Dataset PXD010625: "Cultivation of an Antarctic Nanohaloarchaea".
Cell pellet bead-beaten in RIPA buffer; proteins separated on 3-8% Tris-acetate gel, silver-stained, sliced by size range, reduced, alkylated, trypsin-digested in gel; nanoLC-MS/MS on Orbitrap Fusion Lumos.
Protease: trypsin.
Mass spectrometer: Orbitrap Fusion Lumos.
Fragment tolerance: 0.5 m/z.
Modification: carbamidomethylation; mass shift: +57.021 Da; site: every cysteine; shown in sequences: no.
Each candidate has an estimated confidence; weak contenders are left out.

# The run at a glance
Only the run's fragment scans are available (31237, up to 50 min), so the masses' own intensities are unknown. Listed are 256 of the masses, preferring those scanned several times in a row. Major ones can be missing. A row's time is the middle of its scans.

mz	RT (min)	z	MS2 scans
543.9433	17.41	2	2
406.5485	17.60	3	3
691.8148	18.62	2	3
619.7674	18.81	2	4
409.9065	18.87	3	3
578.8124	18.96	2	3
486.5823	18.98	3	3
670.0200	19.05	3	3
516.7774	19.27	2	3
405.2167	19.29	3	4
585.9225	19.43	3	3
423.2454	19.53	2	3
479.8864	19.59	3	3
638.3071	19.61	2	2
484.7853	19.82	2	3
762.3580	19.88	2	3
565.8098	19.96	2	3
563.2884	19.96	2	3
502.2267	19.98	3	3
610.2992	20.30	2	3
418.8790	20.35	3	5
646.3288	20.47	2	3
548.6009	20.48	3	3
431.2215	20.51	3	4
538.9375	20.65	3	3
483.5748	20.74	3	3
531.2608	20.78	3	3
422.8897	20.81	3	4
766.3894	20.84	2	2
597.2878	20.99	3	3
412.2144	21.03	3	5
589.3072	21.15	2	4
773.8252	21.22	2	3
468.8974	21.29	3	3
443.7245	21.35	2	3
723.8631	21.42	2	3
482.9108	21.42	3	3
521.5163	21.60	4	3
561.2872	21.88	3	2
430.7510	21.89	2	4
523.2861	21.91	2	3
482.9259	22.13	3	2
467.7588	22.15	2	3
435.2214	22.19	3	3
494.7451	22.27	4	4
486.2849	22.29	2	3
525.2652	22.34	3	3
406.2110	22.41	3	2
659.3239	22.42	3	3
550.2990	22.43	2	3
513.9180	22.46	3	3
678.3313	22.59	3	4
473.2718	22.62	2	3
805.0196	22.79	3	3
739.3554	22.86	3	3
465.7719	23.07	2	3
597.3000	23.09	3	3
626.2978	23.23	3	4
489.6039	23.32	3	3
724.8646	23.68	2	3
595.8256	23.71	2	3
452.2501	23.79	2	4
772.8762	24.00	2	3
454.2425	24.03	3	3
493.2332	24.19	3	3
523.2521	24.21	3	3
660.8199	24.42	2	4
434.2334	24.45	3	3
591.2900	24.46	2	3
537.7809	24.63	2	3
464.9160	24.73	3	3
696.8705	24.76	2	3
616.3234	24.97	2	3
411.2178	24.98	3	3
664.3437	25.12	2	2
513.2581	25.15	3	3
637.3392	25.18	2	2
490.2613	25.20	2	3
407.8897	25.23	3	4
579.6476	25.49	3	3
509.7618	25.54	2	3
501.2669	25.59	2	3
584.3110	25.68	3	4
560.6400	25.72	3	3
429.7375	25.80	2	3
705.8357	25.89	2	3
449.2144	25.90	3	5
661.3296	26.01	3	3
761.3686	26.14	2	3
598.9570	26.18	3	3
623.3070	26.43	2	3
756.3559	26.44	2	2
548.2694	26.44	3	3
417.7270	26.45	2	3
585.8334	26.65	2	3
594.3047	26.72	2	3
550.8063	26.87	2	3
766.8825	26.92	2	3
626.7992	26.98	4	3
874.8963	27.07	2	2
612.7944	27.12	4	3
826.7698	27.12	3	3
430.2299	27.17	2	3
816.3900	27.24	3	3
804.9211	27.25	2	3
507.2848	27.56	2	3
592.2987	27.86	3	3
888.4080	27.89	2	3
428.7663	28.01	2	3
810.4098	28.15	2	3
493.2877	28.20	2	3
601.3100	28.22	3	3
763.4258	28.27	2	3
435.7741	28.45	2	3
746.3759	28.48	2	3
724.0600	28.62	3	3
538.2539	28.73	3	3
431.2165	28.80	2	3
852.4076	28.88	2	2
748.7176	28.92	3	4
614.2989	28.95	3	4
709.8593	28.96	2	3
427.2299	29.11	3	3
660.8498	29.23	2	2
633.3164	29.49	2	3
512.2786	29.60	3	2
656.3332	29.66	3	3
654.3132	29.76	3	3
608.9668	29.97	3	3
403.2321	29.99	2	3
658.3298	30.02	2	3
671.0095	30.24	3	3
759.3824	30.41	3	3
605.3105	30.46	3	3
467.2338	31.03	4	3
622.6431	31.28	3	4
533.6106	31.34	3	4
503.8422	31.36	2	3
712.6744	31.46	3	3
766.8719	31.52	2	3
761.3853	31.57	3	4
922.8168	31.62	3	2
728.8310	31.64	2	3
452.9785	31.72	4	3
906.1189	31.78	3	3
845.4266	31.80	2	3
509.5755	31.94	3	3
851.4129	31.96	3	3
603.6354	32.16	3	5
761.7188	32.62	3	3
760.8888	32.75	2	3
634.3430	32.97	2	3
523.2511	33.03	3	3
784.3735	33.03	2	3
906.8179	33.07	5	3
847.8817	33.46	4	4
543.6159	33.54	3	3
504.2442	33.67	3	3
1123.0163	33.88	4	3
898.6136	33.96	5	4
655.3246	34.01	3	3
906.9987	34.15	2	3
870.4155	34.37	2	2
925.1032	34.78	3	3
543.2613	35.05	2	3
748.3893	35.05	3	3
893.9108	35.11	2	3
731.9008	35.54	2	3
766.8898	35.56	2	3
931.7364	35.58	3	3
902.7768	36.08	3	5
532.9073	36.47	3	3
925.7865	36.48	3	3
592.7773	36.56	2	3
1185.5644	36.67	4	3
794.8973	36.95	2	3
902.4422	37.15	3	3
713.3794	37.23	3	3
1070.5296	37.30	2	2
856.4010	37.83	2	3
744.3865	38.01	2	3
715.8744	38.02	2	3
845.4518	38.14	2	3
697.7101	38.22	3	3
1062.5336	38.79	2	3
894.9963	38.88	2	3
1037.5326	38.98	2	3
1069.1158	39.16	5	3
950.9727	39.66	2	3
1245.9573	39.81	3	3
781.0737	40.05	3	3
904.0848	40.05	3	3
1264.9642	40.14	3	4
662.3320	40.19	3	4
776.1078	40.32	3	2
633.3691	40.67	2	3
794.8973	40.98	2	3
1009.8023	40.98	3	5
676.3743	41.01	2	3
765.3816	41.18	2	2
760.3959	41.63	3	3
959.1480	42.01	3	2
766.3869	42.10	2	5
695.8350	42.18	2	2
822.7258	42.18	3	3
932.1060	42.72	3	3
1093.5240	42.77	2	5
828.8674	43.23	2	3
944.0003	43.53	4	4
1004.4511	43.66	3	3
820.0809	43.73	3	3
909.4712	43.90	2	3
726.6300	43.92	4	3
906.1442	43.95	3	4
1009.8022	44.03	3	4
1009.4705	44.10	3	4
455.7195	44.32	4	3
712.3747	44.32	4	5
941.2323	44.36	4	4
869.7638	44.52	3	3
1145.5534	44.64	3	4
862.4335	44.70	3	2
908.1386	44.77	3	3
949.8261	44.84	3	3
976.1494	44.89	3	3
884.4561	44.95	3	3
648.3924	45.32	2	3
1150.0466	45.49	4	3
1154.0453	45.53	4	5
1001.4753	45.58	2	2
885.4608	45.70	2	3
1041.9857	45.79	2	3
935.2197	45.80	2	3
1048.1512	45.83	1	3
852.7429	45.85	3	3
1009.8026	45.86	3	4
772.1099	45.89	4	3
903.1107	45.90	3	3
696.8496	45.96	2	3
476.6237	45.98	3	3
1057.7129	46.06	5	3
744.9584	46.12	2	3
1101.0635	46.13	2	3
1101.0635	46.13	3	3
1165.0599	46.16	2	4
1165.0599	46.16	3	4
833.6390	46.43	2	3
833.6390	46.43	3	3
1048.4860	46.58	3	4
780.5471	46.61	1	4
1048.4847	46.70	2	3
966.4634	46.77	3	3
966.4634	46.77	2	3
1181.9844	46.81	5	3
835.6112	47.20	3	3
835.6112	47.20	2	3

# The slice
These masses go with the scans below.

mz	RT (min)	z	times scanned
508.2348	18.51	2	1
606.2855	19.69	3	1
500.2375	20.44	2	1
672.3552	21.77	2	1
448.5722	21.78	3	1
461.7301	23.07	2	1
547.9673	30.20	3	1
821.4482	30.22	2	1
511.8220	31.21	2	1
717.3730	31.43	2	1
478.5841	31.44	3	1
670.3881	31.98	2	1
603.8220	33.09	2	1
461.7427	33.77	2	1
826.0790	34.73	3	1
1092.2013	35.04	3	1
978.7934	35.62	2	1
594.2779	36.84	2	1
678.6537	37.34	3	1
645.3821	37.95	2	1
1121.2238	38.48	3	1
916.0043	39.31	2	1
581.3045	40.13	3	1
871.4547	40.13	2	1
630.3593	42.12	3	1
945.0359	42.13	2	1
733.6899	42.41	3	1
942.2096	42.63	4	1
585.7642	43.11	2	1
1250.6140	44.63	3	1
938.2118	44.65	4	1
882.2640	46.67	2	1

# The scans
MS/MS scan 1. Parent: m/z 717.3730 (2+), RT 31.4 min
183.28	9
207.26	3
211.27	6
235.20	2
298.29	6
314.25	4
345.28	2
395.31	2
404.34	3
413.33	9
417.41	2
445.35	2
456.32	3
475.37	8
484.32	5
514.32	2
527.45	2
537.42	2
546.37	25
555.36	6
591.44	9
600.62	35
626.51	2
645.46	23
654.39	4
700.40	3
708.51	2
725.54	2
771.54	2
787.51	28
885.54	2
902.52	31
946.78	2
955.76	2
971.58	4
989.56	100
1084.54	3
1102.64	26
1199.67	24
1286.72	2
Sequences that fit:
* FSPLSDAAVAAQTR [high, 99%]
Peak annotations: 207.26 a2; 235.20 b2; 314.25 b3-H2O; 404.34 y3; 417.41 a4; 445.35 b4; 475.37 y4; 514.32 b5-H2O; 546.37 y5; 591.44 y12-H2O^2+; 600.62 y12^2+; 645.46 y6; 700.40 b7-H2O; 708.51 prec-H2O^2+; 771.54 b8-H2O; 787.51 y8; 885.54 y9-NH3; 902.52 y9; 971.58 y10-H2O; 989.56 y10; 1084.54 y11-H2O; 1102.64 y11; 1199.67 y12; 1286.72 y13

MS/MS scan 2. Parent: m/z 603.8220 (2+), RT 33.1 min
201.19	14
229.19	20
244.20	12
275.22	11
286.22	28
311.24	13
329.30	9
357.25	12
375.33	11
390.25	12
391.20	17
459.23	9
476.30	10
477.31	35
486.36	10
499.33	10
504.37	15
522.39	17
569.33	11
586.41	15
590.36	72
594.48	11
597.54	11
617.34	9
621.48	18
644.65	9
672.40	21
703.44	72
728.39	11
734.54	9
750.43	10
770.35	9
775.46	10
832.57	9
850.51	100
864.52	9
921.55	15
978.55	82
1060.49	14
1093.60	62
Sequences that fit:
* LDGAFIISDAGK [high, 99%]
Peak annotations: 201.19 a2; 229.19 b2; 275.22 y3; 286.22 b3; 329.30 a4; 357.25 b4; 390.25 y4; 459.23 y5-H2O; 476.30 a5; 477.31 y5; 486.36 b5-H2O; 504.37 b5; 590.36 y6; 617.34 b6; 703.44 y7; 850.51 y8; 921.55 y9; 978.55 y10; 1060.49 b11; 1093.60 y11

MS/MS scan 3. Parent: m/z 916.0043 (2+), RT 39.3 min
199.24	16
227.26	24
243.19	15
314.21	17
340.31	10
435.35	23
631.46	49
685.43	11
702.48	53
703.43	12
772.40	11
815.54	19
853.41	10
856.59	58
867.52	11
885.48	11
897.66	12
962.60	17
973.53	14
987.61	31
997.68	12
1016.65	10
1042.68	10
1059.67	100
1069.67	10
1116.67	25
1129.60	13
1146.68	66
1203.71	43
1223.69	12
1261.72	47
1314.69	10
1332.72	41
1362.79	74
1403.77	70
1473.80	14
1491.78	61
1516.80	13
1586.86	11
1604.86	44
Sequences that fit:
* ILLETDSPFLAPVPYR [high, 99%]
Peak annotations: 199.24 a2; 227.26 b2; 340.31 b3; 435.35 y3; 631.46 y5; 685.43 b6; 702.48 y6; 703.43 y6 13C; 772.40 b7; 815.54 y7; 962.60 y8; 1016.65 b9; 1042.68 y9-NH3; 1059.67 y9; 1129.60 b10; 1146.68 y10; 1261.72 y11; 1362.79 y12; 1473.80 y13-H2O; 1491.78 y13; 1586.86 y14-H2O; 1604.86 y14

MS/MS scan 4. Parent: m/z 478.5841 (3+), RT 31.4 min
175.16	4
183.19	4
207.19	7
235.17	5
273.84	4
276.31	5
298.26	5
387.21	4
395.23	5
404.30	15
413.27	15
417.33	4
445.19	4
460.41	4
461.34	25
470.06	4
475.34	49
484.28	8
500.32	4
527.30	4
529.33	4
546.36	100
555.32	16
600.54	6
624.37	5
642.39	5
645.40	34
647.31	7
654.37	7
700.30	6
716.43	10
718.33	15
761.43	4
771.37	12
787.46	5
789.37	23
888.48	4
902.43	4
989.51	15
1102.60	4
Same neutral mass as scan 1, in a different charge state and at about the same time. Shared peaks include scan 1's y4, y5, y6, y8, y9, y10, y11 and y12^2+.
Sequences that fit:
* FSPLSDAAVAAQTR [high, 99%]
Peak annotations: 175.16 y1; 207.19 a2; 235.17 b2; 273.84 y5^2+; 276.31 y2; 387.21 y3-NH3; 395.23 b8^2+; 404.30 y3; 445.19 b4; 475.34 y4; 529.33 y5-NH3; 546.36 y5; 600.54 y12^2+; 645.40 y6; 647.31 b6; 700.30 b7-H2O; 716.43 y7; 718.33 b7; 771.37 b8-H2O; 787.46 y8; 789.37 b8; 888.48 b9; 902.43 y9; 989.51 y10; 1102.60 y11

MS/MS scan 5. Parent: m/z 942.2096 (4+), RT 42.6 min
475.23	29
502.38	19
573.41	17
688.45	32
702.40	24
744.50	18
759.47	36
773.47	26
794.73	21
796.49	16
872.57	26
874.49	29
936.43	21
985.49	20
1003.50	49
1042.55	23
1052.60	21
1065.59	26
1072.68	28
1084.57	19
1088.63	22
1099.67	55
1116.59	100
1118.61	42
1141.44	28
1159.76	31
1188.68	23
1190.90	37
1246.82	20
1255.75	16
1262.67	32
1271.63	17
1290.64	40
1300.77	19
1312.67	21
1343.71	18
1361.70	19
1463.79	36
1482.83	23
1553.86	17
Sequences that fit:
* AGDIDRM[Oxidation]LDIPVYDIMSSPVVTATADETAEAVVER [medium, 80%]
* AGDIDRMLDIPVYDIM[Oxidation]SSPVVTATADETAEAVVER [very low, 10%]
The site of the modification is ambiguous.
Peak annotations (top candidate): 502.38 y4 or b9^2+; 573.41 y5; 702.40 y6; 773.47 y7; 874.49 y8; 985.49 b9-H2O or y9-H2O; 1003.50 y9 or b9; 1088.63 y21^2+; 1116.59 b10; 1118.61 y10; 1290.64 y12; 1312.67 b12; 1343.71 y13-H2O; 1361.70 y13

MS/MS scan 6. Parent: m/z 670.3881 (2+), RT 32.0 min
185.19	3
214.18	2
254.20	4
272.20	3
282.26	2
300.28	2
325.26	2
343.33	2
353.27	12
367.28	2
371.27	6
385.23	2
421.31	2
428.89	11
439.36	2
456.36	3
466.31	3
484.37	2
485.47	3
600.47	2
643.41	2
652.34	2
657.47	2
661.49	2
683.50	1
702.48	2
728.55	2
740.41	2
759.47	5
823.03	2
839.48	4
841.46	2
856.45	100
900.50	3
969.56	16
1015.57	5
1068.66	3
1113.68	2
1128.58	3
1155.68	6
Sequences that fit:
* ALSVLPGGVNSAVR [fairly high, 90%]
Peak annotations: 185.19 b2; 254.20 b3-H2O; 272.20 b3; 343.33 a4; 353.27 b4-H2O; 371.27 b4; 428.89 y9^2+; 456.36 a5; 466.31 b5-H2O; 484.37 b5; 485.47 y10^2+; 661.49 prec-H2O^2+; 702.48 y7; 759.47 y8; 839.48 y9-NH3; 856.45 y9; 969.56 y10; 1068.66 y11; 1155.68 y12

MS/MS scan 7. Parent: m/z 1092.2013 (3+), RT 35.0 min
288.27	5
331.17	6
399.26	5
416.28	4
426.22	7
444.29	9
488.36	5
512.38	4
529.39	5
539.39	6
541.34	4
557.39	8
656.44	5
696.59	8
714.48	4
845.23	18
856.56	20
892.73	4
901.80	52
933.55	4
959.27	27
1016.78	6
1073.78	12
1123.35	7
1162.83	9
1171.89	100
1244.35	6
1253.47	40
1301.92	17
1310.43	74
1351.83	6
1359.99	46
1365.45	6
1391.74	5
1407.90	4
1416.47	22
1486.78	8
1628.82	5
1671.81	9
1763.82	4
Sequences that fit:
* SGGELLVNYPVNDDLPAEYRTDAAPEAELR [high, 99%]
Peak annotations: 288.27 y2; 331.17 b4; 399.26 y3-H2O; 416.28 a5; 426.22 b5-H2O; 444.29 b5; 488.36 y4; 529.39 a6; 539.39 b6-H2O; 557.39 b6; 656.44 b7; 714.48 y6; 845.23 y15^2+; 856.56 y8; 892.73 y16-H2O^2+; 901.80 y16^2+; 933.55 b9; 959.27 y17^2+; 1016.78 y18^2+; 1073.78 y19^2+; 1123.35 y20^2+; 1162.83 y21-H2O^2+; 1171.89 y21^2+; 1244.35 y22-H2O^2+; 1253.47 y22^2+; 1310.43 y23^2+; 1359.99 y24^2+; 1391.74 y12; 1416.47 y25^2+; 1671.81 y15-NH3

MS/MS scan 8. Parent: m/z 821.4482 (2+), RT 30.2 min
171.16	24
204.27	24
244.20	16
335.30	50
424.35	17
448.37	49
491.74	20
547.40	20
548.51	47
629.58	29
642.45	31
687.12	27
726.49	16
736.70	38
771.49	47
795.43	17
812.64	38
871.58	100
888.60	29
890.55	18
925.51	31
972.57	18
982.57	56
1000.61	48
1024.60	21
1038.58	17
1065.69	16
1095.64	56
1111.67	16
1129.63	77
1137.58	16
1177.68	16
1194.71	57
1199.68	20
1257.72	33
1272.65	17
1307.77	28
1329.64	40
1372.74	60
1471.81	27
Sequences that fit:
* AVVDKEEPNLVIMGK [high, 99%]
Peak annotations: 171.16 b2; 204.27 y2; 335.30 y3; 448.37 y4; 491.74 b9^2+ or y9-H2O^2+; 547.40 y5; 548.51 b10^2+; 629.58 y11^2+; 642.45 b6; 687.12 y12^2+; 736.70 y13^2+; 771.49 b7; 812.64 prec-H2O^2+; 871.58 y8; 982.57 b9; 1000.61 y9; 1095.64 b10; 1111.67 y10-H2O; 1129.63 y10; 1177.68 b11-NH3; 1194.71 b11; 1257.72 y11; 1307.77 b12; 1372.74 y12; 1471.81 y13

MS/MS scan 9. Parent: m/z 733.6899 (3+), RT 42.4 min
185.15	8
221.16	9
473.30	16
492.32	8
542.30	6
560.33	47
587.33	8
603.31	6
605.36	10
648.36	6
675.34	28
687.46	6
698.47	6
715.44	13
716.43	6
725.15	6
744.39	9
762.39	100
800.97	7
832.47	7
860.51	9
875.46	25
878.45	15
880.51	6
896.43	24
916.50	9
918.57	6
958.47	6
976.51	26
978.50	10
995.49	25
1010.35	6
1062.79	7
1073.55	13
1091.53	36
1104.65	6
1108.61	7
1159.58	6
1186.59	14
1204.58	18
Sequences that fit:
* TFDQLQYVIDTLSDSPNSR [high, 99%]
Peak annotations: 221.16 a2; 473.30 y4; 492.32 b4; 542.30 y5-H2O; 560.33 y5; 587.33 b5-H2O; 605.36 b5; 675.34 y6; 715.44 b6-H2O; 744.39 y7-H2O; 762.39 y7; 875.46 y8; 878.45 b7-H2O; 896.43 b7; 918.57 y16^2+; 958.47 y9-H2O; 976.51 y9; 978.50 b8-NH3; 995.49 b8; 1073.55 y10-H2O; 1091.53 y10; 1108.61 b9; 1186.59 y11-H2O; 1204.58 y11

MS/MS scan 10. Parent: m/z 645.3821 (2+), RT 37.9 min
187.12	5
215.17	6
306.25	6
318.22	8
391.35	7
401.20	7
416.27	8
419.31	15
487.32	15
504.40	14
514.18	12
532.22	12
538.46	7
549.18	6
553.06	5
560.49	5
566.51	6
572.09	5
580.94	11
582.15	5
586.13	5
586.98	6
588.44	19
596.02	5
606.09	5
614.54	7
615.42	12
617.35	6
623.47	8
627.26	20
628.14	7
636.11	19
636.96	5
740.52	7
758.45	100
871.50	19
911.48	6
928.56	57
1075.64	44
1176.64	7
Sequences that fit:
* LTFGILGTAGIAR [high, 99%]
Peak annotations: 187.12 a2; 215.17 b2; 391.35 a4; 401.20 b4-H2O; 416.27 y4; 419.31 b4; 487.32 y5; 504.40 a5; 514.18 b5-H2O; 532.22 b5; 538.46 y11^2+; 588.44 y6; 617.35 a6; 627.26 b6-H2O or y7-H2O; 636.11 prec-H2O^2+; 740.52 y8-H2O; 758.45 y8; 871.50 y9; 911.48 y10-NH3; 928.56 y10; 1075.64 y11; 1176.64 y12

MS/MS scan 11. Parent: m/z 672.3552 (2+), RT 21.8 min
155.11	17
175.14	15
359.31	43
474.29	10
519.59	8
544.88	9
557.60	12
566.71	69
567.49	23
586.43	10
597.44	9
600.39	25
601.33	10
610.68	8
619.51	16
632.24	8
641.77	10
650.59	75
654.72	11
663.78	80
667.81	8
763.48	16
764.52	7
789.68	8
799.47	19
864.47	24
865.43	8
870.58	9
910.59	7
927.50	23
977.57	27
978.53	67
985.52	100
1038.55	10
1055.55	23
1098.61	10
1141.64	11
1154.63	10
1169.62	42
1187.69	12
Sequences that fit:
* TAVQQGREDLAR [fairly high, 90%]
Peak annotations: 155.11 b2-H2O; 175.14 y1; 359.31 y3; 474.29 y4; 586.43 y10^2+ or y5-NH3; 663.78 prec-H2O^2+; 799.47 y7-NH3; 870.58 b8; 927.50 y8-NH3; 985.52 b9; 1055.55 y9-NH3; 1098.61 b10; 1141.64 a11; 1154.63 y10-NH3; 1169.62 b11

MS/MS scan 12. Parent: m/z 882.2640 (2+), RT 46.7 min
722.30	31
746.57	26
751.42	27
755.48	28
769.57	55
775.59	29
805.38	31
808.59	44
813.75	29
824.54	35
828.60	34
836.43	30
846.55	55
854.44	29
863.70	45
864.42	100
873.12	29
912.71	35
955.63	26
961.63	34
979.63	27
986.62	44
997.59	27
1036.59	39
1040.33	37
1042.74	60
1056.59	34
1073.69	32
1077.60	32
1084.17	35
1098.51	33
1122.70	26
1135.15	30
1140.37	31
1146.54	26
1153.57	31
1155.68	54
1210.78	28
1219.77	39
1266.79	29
Sequences that fit: no confident match

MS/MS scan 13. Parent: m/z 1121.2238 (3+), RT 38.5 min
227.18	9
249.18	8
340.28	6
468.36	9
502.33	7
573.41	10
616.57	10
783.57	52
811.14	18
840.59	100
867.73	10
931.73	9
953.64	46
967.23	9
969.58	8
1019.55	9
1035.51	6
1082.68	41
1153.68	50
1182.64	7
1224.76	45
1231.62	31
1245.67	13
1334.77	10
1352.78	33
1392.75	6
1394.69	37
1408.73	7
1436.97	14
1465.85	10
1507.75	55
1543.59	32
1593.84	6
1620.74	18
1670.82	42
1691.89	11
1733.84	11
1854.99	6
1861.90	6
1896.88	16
Sequences that fit:
* YLPDGSVERLDFDYPEIQAAELGPIAAQGAR [high, 99%]
Peak annotations: 249.18 a2; 502.33 y5; 573.41 y6; 783.57 y8; 840.59 y9; 953.64 y10; 1082.68 y11; 1153.68 y12; 1224.76 y13; 1245.67 b11; 1334.77 y14-H2O; 1352.78 y14; 1392.75 b12; 1394.69 b25^2+; 1408.73 y26^2+; 1465.85 y15; 1507.75 b13; 1543.59 y29^2+; 1670.82 b14; 1691.89 y17; 1854.99 y18; 1896.88 b16

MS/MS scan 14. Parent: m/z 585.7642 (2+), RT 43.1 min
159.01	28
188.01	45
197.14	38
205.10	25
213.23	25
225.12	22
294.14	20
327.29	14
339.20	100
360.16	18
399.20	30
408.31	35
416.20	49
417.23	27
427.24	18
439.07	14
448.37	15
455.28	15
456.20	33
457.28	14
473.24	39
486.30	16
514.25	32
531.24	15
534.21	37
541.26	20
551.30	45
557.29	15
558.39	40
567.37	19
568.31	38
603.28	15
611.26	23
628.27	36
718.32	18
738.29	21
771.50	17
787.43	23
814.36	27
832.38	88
Sequences that fit:
* [Gln->pyro-Glu]-QLNPDFGPNW [high, 99%]
Peak annotations: 159.01 imm. W; 197.14 a2; 205.10 y1; 225.12 b2; 339.20 b3; 399.20 y3-NH3; 416.20 y3; 455.28 y4-H2O; 456.20 y4-NH3; 473.24 y4; 534.21 b5-NH3; 551.30 b5; 603.28 y5-NH3; 718.32 y6-NH3; 738.29 b7-NH3; 814.36 y7-H2O; 832.38 y7

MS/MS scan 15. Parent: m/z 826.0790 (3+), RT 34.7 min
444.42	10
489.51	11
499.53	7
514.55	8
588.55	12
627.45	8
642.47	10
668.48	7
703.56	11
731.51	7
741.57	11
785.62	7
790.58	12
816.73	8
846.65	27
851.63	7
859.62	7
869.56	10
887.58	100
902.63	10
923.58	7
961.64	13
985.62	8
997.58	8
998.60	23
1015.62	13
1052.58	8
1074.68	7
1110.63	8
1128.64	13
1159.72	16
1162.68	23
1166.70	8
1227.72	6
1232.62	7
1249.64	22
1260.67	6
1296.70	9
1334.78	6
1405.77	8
Sequences that fit:
* IETGLLNTGDNVSFQPSDVGGEVK [high, 99%]
Peak annotations: 444.42 y9^2+; 489.51 y5; 514.55 b5; 588.55 y6; 627.45 b6; 703.56 y7; 731.51 b14^2+; 741.57 b7; 790.58 y8; 859.62 y17-H2O^2+; 869.56 y9-H2O; 887.58 y9; 985.62 b19-H2O^2+; 997.58 b10-NH3 or y10-H2O; 998.60 y10-NH3; 1015.62 y10; 1110.63 b11-H2O; 1128.64 b11; 1162.68 y11; 1227.72 b12; 1232.62 y12-NH3; 1249.64 y12; 1296.70 b13-H2O

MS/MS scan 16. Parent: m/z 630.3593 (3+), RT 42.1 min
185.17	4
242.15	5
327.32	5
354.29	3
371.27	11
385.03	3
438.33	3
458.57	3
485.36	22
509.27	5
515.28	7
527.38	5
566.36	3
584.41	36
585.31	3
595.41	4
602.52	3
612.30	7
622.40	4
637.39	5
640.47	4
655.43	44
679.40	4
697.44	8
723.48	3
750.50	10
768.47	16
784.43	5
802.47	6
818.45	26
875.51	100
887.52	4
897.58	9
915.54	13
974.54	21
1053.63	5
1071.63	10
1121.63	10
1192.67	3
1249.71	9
Sequences that fit:
* IAGIATLGAFVGYAVNPVR [high, 99%]
Peak annotations: 185.17 b2; 242.15 b3; 327.32 a4; 354.29 y3-NH3; 371.27 y3; 385.03 b9^2+; 438.33 y8^2+; 458.57 b10^2+; 485.36 y4; 509.27 b6-H2O; 527.38 b6; 566.36 y5-H2O; 584.41 y5; 585.31 y5 13C; 622.40 b7-H2O; 637.39 y6-H2O; 640.47 b7; 655.43 y6; 679.40 b8-H2O; 697.44 b8; 723.48 y14-H2O^2+; 750.50 b9-H2O; 768.47 b9; 818.45 y7; 875.51 y8; 897.58 b10-H2O; 915.54 b10; 974.54 y9; 1053.63 b12-H2O; 1071.63 b12; 1121.63 y10; 1192.67 y11; 1249.71 y12

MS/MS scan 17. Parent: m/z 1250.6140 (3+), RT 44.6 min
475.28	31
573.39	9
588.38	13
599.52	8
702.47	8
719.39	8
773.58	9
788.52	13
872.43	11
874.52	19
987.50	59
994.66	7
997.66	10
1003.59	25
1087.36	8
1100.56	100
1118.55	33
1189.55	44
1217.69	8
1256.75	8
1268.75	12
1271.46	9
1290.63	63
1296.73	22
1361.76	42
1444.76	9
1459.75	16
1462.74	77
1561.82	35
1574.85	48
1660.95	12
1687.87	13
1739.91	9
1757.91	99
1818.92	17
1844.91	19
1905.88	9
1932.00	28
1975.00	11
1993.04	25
Sequences that fit:
* AGDIDRMLDIPVYDIMSSPVVTATADETAEAVVER [high, 99%]
Peak annotations: 573.39 y5; 599.52 b11^2+; 702.47 y6; 773.58 y7; 872.43 b8; 874.52 y8; 987.50 b9; 1003.59 y9; 1100.56 b10; 1118.55 y10; 1189.55 y11; 1268.75 a12 or y24-NH3^2+; 1290.63 y12; 1296.73 b12; 1361.76 y13; 1444.76 y14-H2O; 1459.75 b13; 1462.74 y14; 1561.82 y15; 1574.85 b14; 1660.95 y16; 1687.87 b15; 1739.91 y17-H2O; 1757.91 y17; 1818.92 b16; 1844.91 y18; 1905.88 b17; 1932.00 y19; 1975.00 b18-H2O; 1993.04 b18

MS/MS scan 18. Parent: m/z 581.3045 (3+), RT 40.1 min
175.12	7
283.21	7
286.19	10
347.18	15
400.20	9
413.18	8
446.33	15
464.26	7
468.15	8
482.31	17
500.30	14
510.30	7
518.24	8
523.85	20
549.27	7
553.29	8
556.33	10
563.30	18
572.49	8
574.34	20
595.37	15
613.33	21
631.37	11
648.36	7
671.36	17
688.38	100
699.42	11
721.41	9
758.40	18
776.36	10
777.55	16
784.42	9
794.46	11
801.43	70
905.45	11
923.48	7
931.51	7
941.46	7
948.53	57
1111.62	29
Sequences that fit:
* DSTLTLYFINQVAEK [high, 99%]
Peak annotations: 175.12 a2; 286.19 b3-H2O; 347.18 y3; 400.20 b4-NH3; 446.33 y4; 500.30 b5-H2O; 518.24 b5; 556.33 y9^2+ or y5-H2O; 574.34 y5; 613.33 b6-H2O or y10^2+; 631.37 b6; 671.36 y6-NH3; 688.38 y6; 776.36 b7-H2O; 784.42 y7-NH3; 794.46 b7; 801.43 y7; 923.48 b8-H2O; 931.51 y8-NH3; 941.46 b8; 948.53 y8; 1111.62 y9

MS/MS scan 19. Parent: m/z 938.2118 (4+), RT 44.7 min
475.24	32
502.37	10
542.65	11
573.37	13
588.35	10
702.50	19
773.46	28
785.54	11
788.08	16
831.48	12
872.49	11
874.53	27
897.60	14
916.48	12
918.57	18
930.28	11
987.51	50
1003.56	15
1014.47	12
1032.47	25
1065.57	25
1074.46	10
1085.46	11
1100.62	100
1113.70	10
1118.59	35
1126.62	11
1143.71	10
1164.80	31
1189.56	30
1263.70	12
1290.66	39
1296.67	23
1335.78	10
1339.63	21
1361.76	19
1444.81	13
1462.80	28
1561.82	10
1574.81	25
The same neutral mass as scan 17, in a different charge state and at about the same time. Recurring here: scan 17's y8, y9, y10, y11, y12, y13, y14 and y15.
Sequences that fit:
* AGDIDRMLDIPVYDIMSSPVVTATADETAEAVVER [high, 99%]
Peak annotations: 502.37 y4; 573.37 y5; 702.50 y6; 773.46 y7; 788.08 b14^2+; 872.49 b8; 874.53 y8; 987.51 b9; 1003.56 y9; 1032.47 y20^2+; 1100.62 b10; 1118.59 y10; 1189.56 y11; 1290.66 y12; 1296.67 b12; 1361.76 y13; 1444.81 y14-H2O; 1462.80 y14; 1561.82 y15; 1574.81 b14

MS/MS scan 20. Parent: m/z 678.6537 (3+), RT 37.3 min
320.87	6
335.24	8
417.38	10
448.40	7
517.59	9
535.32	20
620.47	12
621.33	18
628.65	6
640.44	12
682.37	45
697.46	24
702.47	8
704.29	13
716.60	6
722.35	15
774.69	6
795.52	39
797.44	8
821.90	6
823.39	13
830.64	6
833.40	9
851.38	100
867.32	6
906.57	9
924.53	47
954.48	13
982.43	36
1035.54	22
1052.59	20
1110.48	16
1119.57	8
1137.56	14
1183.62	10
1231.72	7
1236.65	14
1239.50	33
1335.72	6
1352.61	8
Sequences that fit:
* RGEYDTEMQELFSLTSK [high, 99%]
Peak annotations: 335.24 y3; 417.38 b7-H2O^2+; 448.40 y4; 535.32 y5; 620.47 b10^2+; 621.33 b5; 682.37 y6; 704.29 b6-H2O; 722.35 b6; 795.52 y7; 823.39 a7; 833.40 b7-H2O; 851.38 b7; 924.53 y8; 982.43 b8; 1035.54 y9-NH3; 1052.59 y9; 1110.48 b9; 1183.62 y10; 1239.50 b10; 1352.61 b11

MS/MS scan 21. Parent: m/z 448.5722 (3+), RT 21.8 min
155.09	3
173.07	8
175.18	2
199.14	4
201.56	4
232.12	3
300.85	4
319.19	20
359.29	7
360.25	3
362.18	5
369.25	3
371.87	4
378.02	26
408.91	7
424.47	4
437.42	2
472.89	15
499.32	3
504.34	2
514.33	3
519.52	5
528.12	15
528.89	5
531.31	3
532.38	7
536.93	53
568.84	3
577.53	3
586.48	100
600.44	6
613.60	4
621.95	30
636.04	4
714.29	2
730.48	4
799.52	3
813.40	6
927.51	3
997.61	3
Sequences that fit:
* TAVQQGREDLAR [high, 99%]
Peak annotations: 155.09 b2-H2O; 173.07 b2; 175.18 y1; 359.29 y3; 472.89 y8^2+; 528.12 b5; 536.93 y9^2+; 586.48 y10^2+; 621.95 y11^2+

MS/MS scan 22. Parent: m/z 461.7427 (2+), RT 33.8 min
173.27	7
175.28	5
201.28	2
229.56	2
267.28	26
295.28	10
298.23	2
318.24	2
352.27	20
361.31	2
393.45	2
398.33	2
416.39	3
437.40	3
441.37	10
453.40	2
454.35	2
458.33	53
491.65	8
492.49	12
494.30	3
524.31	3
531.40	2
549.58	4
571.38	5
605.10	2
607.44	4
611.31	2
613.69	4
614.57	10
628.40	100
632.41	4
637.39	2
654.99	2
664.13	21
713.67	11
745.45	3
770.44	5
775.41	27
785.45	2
Sequences that fit:
* FFGLPGER [high, 99%]
Peak annotations: 175.28 y1; 267.28 a2; 295.28 b2; 352.27 b3; 361.31 y3; 437.40 a4; 441.37 y4-NH3; 458.33 y4; 571.38 y5; 611.31 y6-NH3; 628.40 y6; 775.41 y7

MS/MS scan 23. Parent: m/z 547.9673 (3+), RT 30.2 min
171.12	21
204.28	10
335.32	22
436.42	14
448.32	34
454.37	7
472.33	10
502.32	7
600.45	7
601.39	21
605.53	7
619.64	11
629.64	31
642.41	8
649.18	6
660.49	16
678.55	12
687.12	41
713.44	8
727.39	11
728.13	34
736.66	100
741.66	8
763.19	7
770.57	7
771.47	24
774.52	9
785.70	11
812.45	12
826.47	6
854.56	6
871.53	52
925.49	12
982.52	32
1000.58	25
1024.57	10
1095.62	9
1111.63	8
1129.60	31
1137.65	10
Same neutral mass as scan 8, in a different charge state and at about the same time. The peaks in common include that scan's y3, y4, y8, y9, y10, y11^2+, y12^2+ and y13^2+.
Sequences that fit:
* AVVDKEEPNLVIMGK [high, 99%]
Peak annotations: 171.12 b2; 204.28 y2; 335.32 y3; 436.42 y8^2+; 448.32 y4; 629.64 y11^2+; 642.41 b6; 660.49 y6; 687.12 y12^2+; 727.39 y13-H2O^2+; 736.66 y13^2+; 771.47 b7; 774.52 y7; 854.56 y8-NH3; 871.53 y8; 982.52 b9; 1000.58 y9; 1095.62 b10; 1111.63 y10-H2O; 1129.60 y10

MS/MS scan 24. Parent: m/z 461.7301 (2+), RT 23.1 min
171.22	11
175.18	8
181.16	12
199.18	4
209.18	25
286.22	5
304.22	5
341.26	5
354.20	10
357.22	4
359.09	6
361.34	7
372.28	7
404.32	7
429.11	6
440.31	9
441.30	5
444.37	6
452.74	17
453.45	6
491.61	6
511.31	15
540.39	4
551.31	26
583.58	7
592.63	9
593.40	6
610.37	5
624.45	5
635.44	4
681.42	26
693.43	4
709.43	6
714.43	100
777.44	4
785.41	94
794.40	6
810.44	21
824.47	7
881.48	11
Sequences that fit:
* HAYFSAAR [high, 99%]
Peak annotations: 175.18 y1; 181.16 a2; 209.18 b2; 354.20 b3-H2O; 372.28 b3; 404.32 y4; 452.74 prec-H2O^2+; 551.31 y5; 714.43 y6; 785.41 y7

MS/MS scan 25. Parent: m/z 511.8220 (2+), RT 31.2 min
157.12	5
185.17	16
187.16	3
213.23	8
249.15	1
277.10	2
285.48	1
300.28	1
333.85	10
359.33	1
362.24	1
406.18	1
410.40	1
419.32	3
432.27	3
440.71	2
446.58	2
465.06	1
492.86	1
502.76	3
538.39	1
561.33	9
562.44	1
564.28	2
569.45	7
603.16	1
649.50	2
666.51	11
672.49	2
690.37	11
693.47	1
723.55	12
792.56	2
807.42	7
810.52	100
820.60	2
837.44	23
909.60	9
Sequences that fit:
* IVSGPPIALR [fairly high, 95%]
Peak annotations: 157.12 y1-H2O; 185.17 a2; 213.23 b2; 333.85 y6^2+; 359.33 y3; 502.76 prec-H2O^2+; 569.45 y5; 666.51 y6; 723.55 y7; 810.52 y8; 909.60 y9

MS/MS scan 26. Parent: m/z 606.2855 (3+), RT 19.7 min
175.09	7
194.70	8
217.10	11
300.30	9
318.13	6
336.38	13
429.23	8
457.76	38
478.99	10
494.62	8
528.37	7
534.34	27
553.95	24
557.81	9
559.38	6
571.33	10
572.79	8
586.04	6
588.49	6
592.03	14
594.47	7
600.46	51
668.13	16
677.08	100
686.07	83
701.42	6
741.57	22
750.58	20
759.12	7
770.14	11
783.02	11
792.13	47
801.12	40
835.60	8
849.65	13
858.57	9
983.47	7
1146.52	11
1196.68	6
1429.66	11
Sequences that fit:
* TDTEPTTDREAPDGRR [high, 99%]
Peak annotations: 175.09 y1; 194.70 y3^2+; 217.10 b2; 300.30 b3-H2O; 318.13 b3; 336.38 y6^2+; 429.23 b4-H2O; 457.76 y12^3+; 478.99 y8^2+; 534.34 y14^3+; 572.79 y15^3+; 677.08 y12-H2O^2+; 686.07 y12^2+; 741.57 y13-H2O^2+; 750.58 y13^2+; 792.13 y14-H2O^2+; 801.12 y14^2+; 849.65 y15-H2O^2+; 858.57 y15^2+; 1146.52 b10; 1429.66 b13

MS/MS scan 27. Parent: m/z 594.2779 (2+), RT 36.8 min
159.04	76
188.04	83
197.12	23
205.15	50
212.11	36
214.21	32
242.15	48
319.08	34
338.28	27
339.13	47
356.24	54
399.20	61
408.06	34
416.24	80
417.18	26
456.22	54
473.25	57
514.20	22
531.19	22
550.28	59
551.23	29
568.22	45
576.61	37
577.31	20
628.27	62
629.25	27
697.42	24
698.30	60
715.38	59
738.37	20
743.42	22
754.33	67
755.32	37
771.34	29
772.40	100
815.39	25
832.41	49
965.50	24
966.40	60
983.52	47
Relative to scan 14, this peptide measures about 17.03 Da heavier. Recurring here: scan 14's y1, y3, y4 and y7. Moved by the same mass: that scan's b2 to 242.15, b3 to 356.24, b5 to 568.22.
Sequences that fit:
* QLNPDFGPNW [high, 99%]
Peak annotations: 159.04 imm. W; 205.15 y1; 214.21 a2; 242.15 b2; 319.08 y2; 338.28 b3-H2O; 356.24 b3; 416.24 y3; 417.18 y3 13C; 473.25 y4; 550.28 b5-H2O; 551.23 b5-H2O 13C; 568.22 b5; 697.42 b6-H2O; 715.38 b6; 772.40 b7; 815.39 y7-NH3; 832.41 y7; 965.50 b9-H2O; 983.52 b9

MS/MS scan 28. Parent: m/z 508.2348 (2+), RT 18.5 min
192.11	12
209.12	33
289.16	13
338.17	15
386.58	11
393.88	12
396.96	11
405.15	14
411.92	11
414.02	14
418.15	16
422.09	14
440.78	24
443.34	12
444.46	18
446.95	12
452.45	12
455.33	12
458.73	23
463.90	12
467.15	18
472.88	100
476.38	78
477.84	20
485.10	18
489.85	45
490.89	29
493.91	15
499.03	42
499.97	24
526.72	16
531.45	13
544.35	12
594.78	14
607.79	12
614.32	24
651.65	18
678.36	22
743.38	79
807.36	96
Sequences that fit:
* AHEM[Oxidation]IENR [high, 99%]
Peak annotations: 209.12 b2; 289.16 y2; 338.17 b3; 418.15 y3; 467.15 b4-H2O; 472.88 y7^2+; 485.10 b4; 499.03 prec-H2O^2+; 678.36 y5; 807.36 y6

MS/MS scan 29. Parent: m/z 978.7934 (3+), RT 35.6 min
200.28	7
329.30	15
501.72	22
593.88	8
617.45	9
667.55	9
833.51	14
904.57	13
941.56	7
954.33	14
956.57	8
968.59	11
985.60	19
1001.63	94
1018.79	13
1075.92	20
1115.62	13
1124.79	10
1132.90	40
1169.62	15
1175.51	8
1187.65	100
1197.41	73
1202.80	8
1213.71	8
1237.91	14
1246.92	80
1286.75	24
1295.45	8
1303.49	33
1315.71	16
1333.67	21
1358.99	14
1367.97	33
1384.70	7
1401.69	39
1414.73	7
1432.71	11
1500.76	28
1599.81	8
Sequences that fit:
* EKEQDENIEAFVVDVGEPASETFHGR selected as M+2 [fairly high, 90%]
Peak annotations: 593.88 b10^2+; 617.45 y5; 667.55 b11^2+; 833.51 y7; 904.57 y8; 968.59 b8-H2O; 1001.63 y9; 1115.62 b9; 1169.62 b10-NH3 or y11-H2O; 1187.65 y11; 1286.75 y12; 1315.71 b11-H2O; 1333.67 b11; 1384.70 y13-NH3; 1401.69 y13; 1414.73 b12-H2O; 1432.71 b12; 1500.76 y14; 1599.81 y15

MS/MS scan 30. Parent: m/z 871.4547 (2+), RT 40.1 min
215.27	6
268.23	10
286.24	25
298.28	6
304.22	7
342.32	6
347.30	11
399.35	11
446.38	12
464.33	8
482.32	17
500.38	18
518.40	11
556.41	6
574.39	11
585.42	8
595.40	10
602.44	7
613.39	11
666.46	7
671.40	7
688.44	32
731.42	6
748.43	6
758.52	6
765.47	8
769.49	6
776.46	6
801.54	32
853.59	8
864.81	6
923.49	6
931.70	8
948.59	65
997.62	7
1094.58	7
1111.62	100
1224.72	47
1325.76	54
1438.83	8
Same neutral mass as scan 18, at another charge and at about the same time. Shared peaks include that scan's b5, y3, y4, y5, y6, y7, y8 and y9.
Sequences that fit:
* DSTLTLYFINQVAEK [high, 99%]
Peak annotations: 286.24 b3-H2O; 304.22 b3; 347.30 y3; 399.35 b4-H2O; 446.38 y4; 500.38 b5-H2O; 518.40 b5; 574.39 y5; 613.39 b6-H2O; 671.40 y6-NH3; 688.44 y6; 776.46 b7-H2O; 801.54 y7; 923.49 b8-H2O; 948.59 y8; 1094.58 y9-NH3; 1111.62 y9; 1224.72 y10; 1325.76 y11

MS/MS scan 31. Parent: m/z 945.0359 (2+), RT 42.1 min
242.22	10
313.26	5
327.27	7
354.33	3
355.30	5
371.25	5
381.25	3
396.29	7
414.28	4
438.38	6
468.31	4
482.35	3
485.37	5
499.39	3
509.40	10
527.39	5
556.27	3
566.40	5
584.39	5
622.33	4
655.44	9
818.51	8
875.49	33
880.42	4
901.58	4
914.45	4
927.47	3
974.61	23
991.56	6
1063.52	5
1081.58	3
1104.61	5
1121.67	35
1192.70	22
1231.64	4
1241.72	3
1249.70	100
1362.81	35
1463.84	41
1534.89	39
Same neutral mass as scan 16, at another charge and at about the same time. Recurring here: scan 16's y5, y6, y7, y8, y9, y10, y11 and y12.
Sequences that fit:
* IAGIATLGAFVGYAVNPVR [high, 99%]
Peak annotations: 242.22 b3; 327.27 a4; 354.33 y3-NH3; 355.30 b4; 371.25 y3; 468.31 y4-NH3; 485.37 y4; 499.39 a6; 509.40 b6-H2O; 527.39 b6; 566.40 y5-H2O; 584.39 y5; 622.33 b7-H2O; 655.44 y6; 818.51 y7; 875.49 y8; 974.61 y9; 1104.61 y10-NH3; 1121.67 y10; 1192.70 y11; 1231.64 y12-H2O; 1249.70 y12; 1362.81 y13; 1463.84 y14; 1534.89 y15

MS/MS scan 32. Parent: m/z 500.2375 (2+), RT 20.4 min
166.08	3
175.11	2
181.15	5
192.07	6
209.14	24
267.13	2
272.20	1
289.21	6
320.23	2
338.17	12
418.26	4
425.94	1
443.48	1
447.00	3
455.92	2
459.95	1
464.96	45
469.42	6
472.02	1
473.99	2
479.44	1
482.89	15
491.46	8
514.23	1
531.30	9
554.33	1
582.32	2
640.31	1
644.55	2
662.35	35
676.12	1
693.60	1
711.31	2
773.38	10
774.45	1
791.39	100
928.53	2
Relative to scan 28, the neutral mass is about 15.99 Da lighter. Shared peaks include that scan's b2, b3, y2 and y3. Moved by the same mass, divided by the ion's charge: scan 28's y5 to 662.35, y6 to 791.39, y7^2+ to 464.96.
Sequences that fit:
* AHEMIENR [high, 99%]
Peak annotations: 175.11 y1; 181.15 a2; 192.07 b2-NH3; 209.14 b2; 289.21 y2; 338.17 b3; 418.26 y3; 455.92 y7-H2O^2+; 464.96 y7^2+; 491.46 prec-H2O^2+; 531.30 y4; 582.32 b5; 662.35 y5; 711.31 b6; 773.38 y6-H2O; 791.39 y6; 928.53 y7

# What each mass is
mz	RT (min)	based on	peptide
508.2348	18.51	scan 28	AHEM[Oxidation]IENR
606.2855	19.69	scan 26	TDTEPTTDREAPDGRR
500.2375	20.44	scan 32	AHEMIENR
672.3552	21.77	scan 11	TAVQQGREDLAR
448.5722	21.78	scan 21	TAVQQGREDLAR
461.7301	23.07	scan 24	HAYFSAAR
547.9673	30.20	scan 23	AVVDKEEPNLVIMGK
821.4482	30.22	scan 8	AVVDKEEPNLVIMGK
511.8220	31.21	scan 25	IVSGPPIALR
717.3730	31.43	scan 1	FSPLSDAAVAAQTR
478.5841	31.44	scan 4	FSPLSDAAVAAQTR
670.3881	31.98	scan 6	ALSVLPGGVNSAVR
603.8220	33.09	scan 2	LDGAFIISDAGK
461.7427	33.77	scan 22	FFGLPGER
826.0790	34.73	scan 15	IETGLLNTGDNVSFQPSDVGGEVK
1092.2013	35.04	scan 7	SGGELLVNYPVNDDLPAEYRTDAAPEAELR
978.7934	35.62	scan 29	EKEQDENIEAFVVDVGEPASETFHGR selected as M+2
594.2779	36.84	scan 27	QLNPDFGPNW
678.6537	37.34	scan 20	RGEYDTEMQELFSLTSK
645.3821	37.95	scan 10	LTFGILGTAGIAR
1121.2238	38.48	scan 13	YLPDGSVERLDFDYPEIQAAELGPIAAQGAR
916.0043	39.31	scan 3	ILLETDSPFLAPVPYR
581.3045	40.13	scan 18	DSTLTLYFINQVAEK
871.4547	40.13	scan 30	DSTLTLYFINQVAEK
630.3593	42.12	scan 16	IAGIATLGAFVGYAVNPVR
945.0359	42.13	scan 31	IAGIATLGAFVGYAVNPVR
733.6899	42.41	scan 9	TFDQLQYVIDTLSDSPNSR
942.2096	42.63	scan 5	AGDIDRM[Oxidation]LDIPVYDIMSSPVVTATADETAEAVVER (site uncertain)
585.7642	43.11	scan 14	[Gln->pyro-Glu]-QLNPDFGPNW
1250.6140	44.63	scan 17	AGDIDRMLDIPVYDIMSSPVVTATADETAEAVVER
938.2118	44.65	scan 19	AGDIDRMLDIPVYDIMSSPVVTATADETAEAVVER
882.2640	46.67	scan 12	unlabelled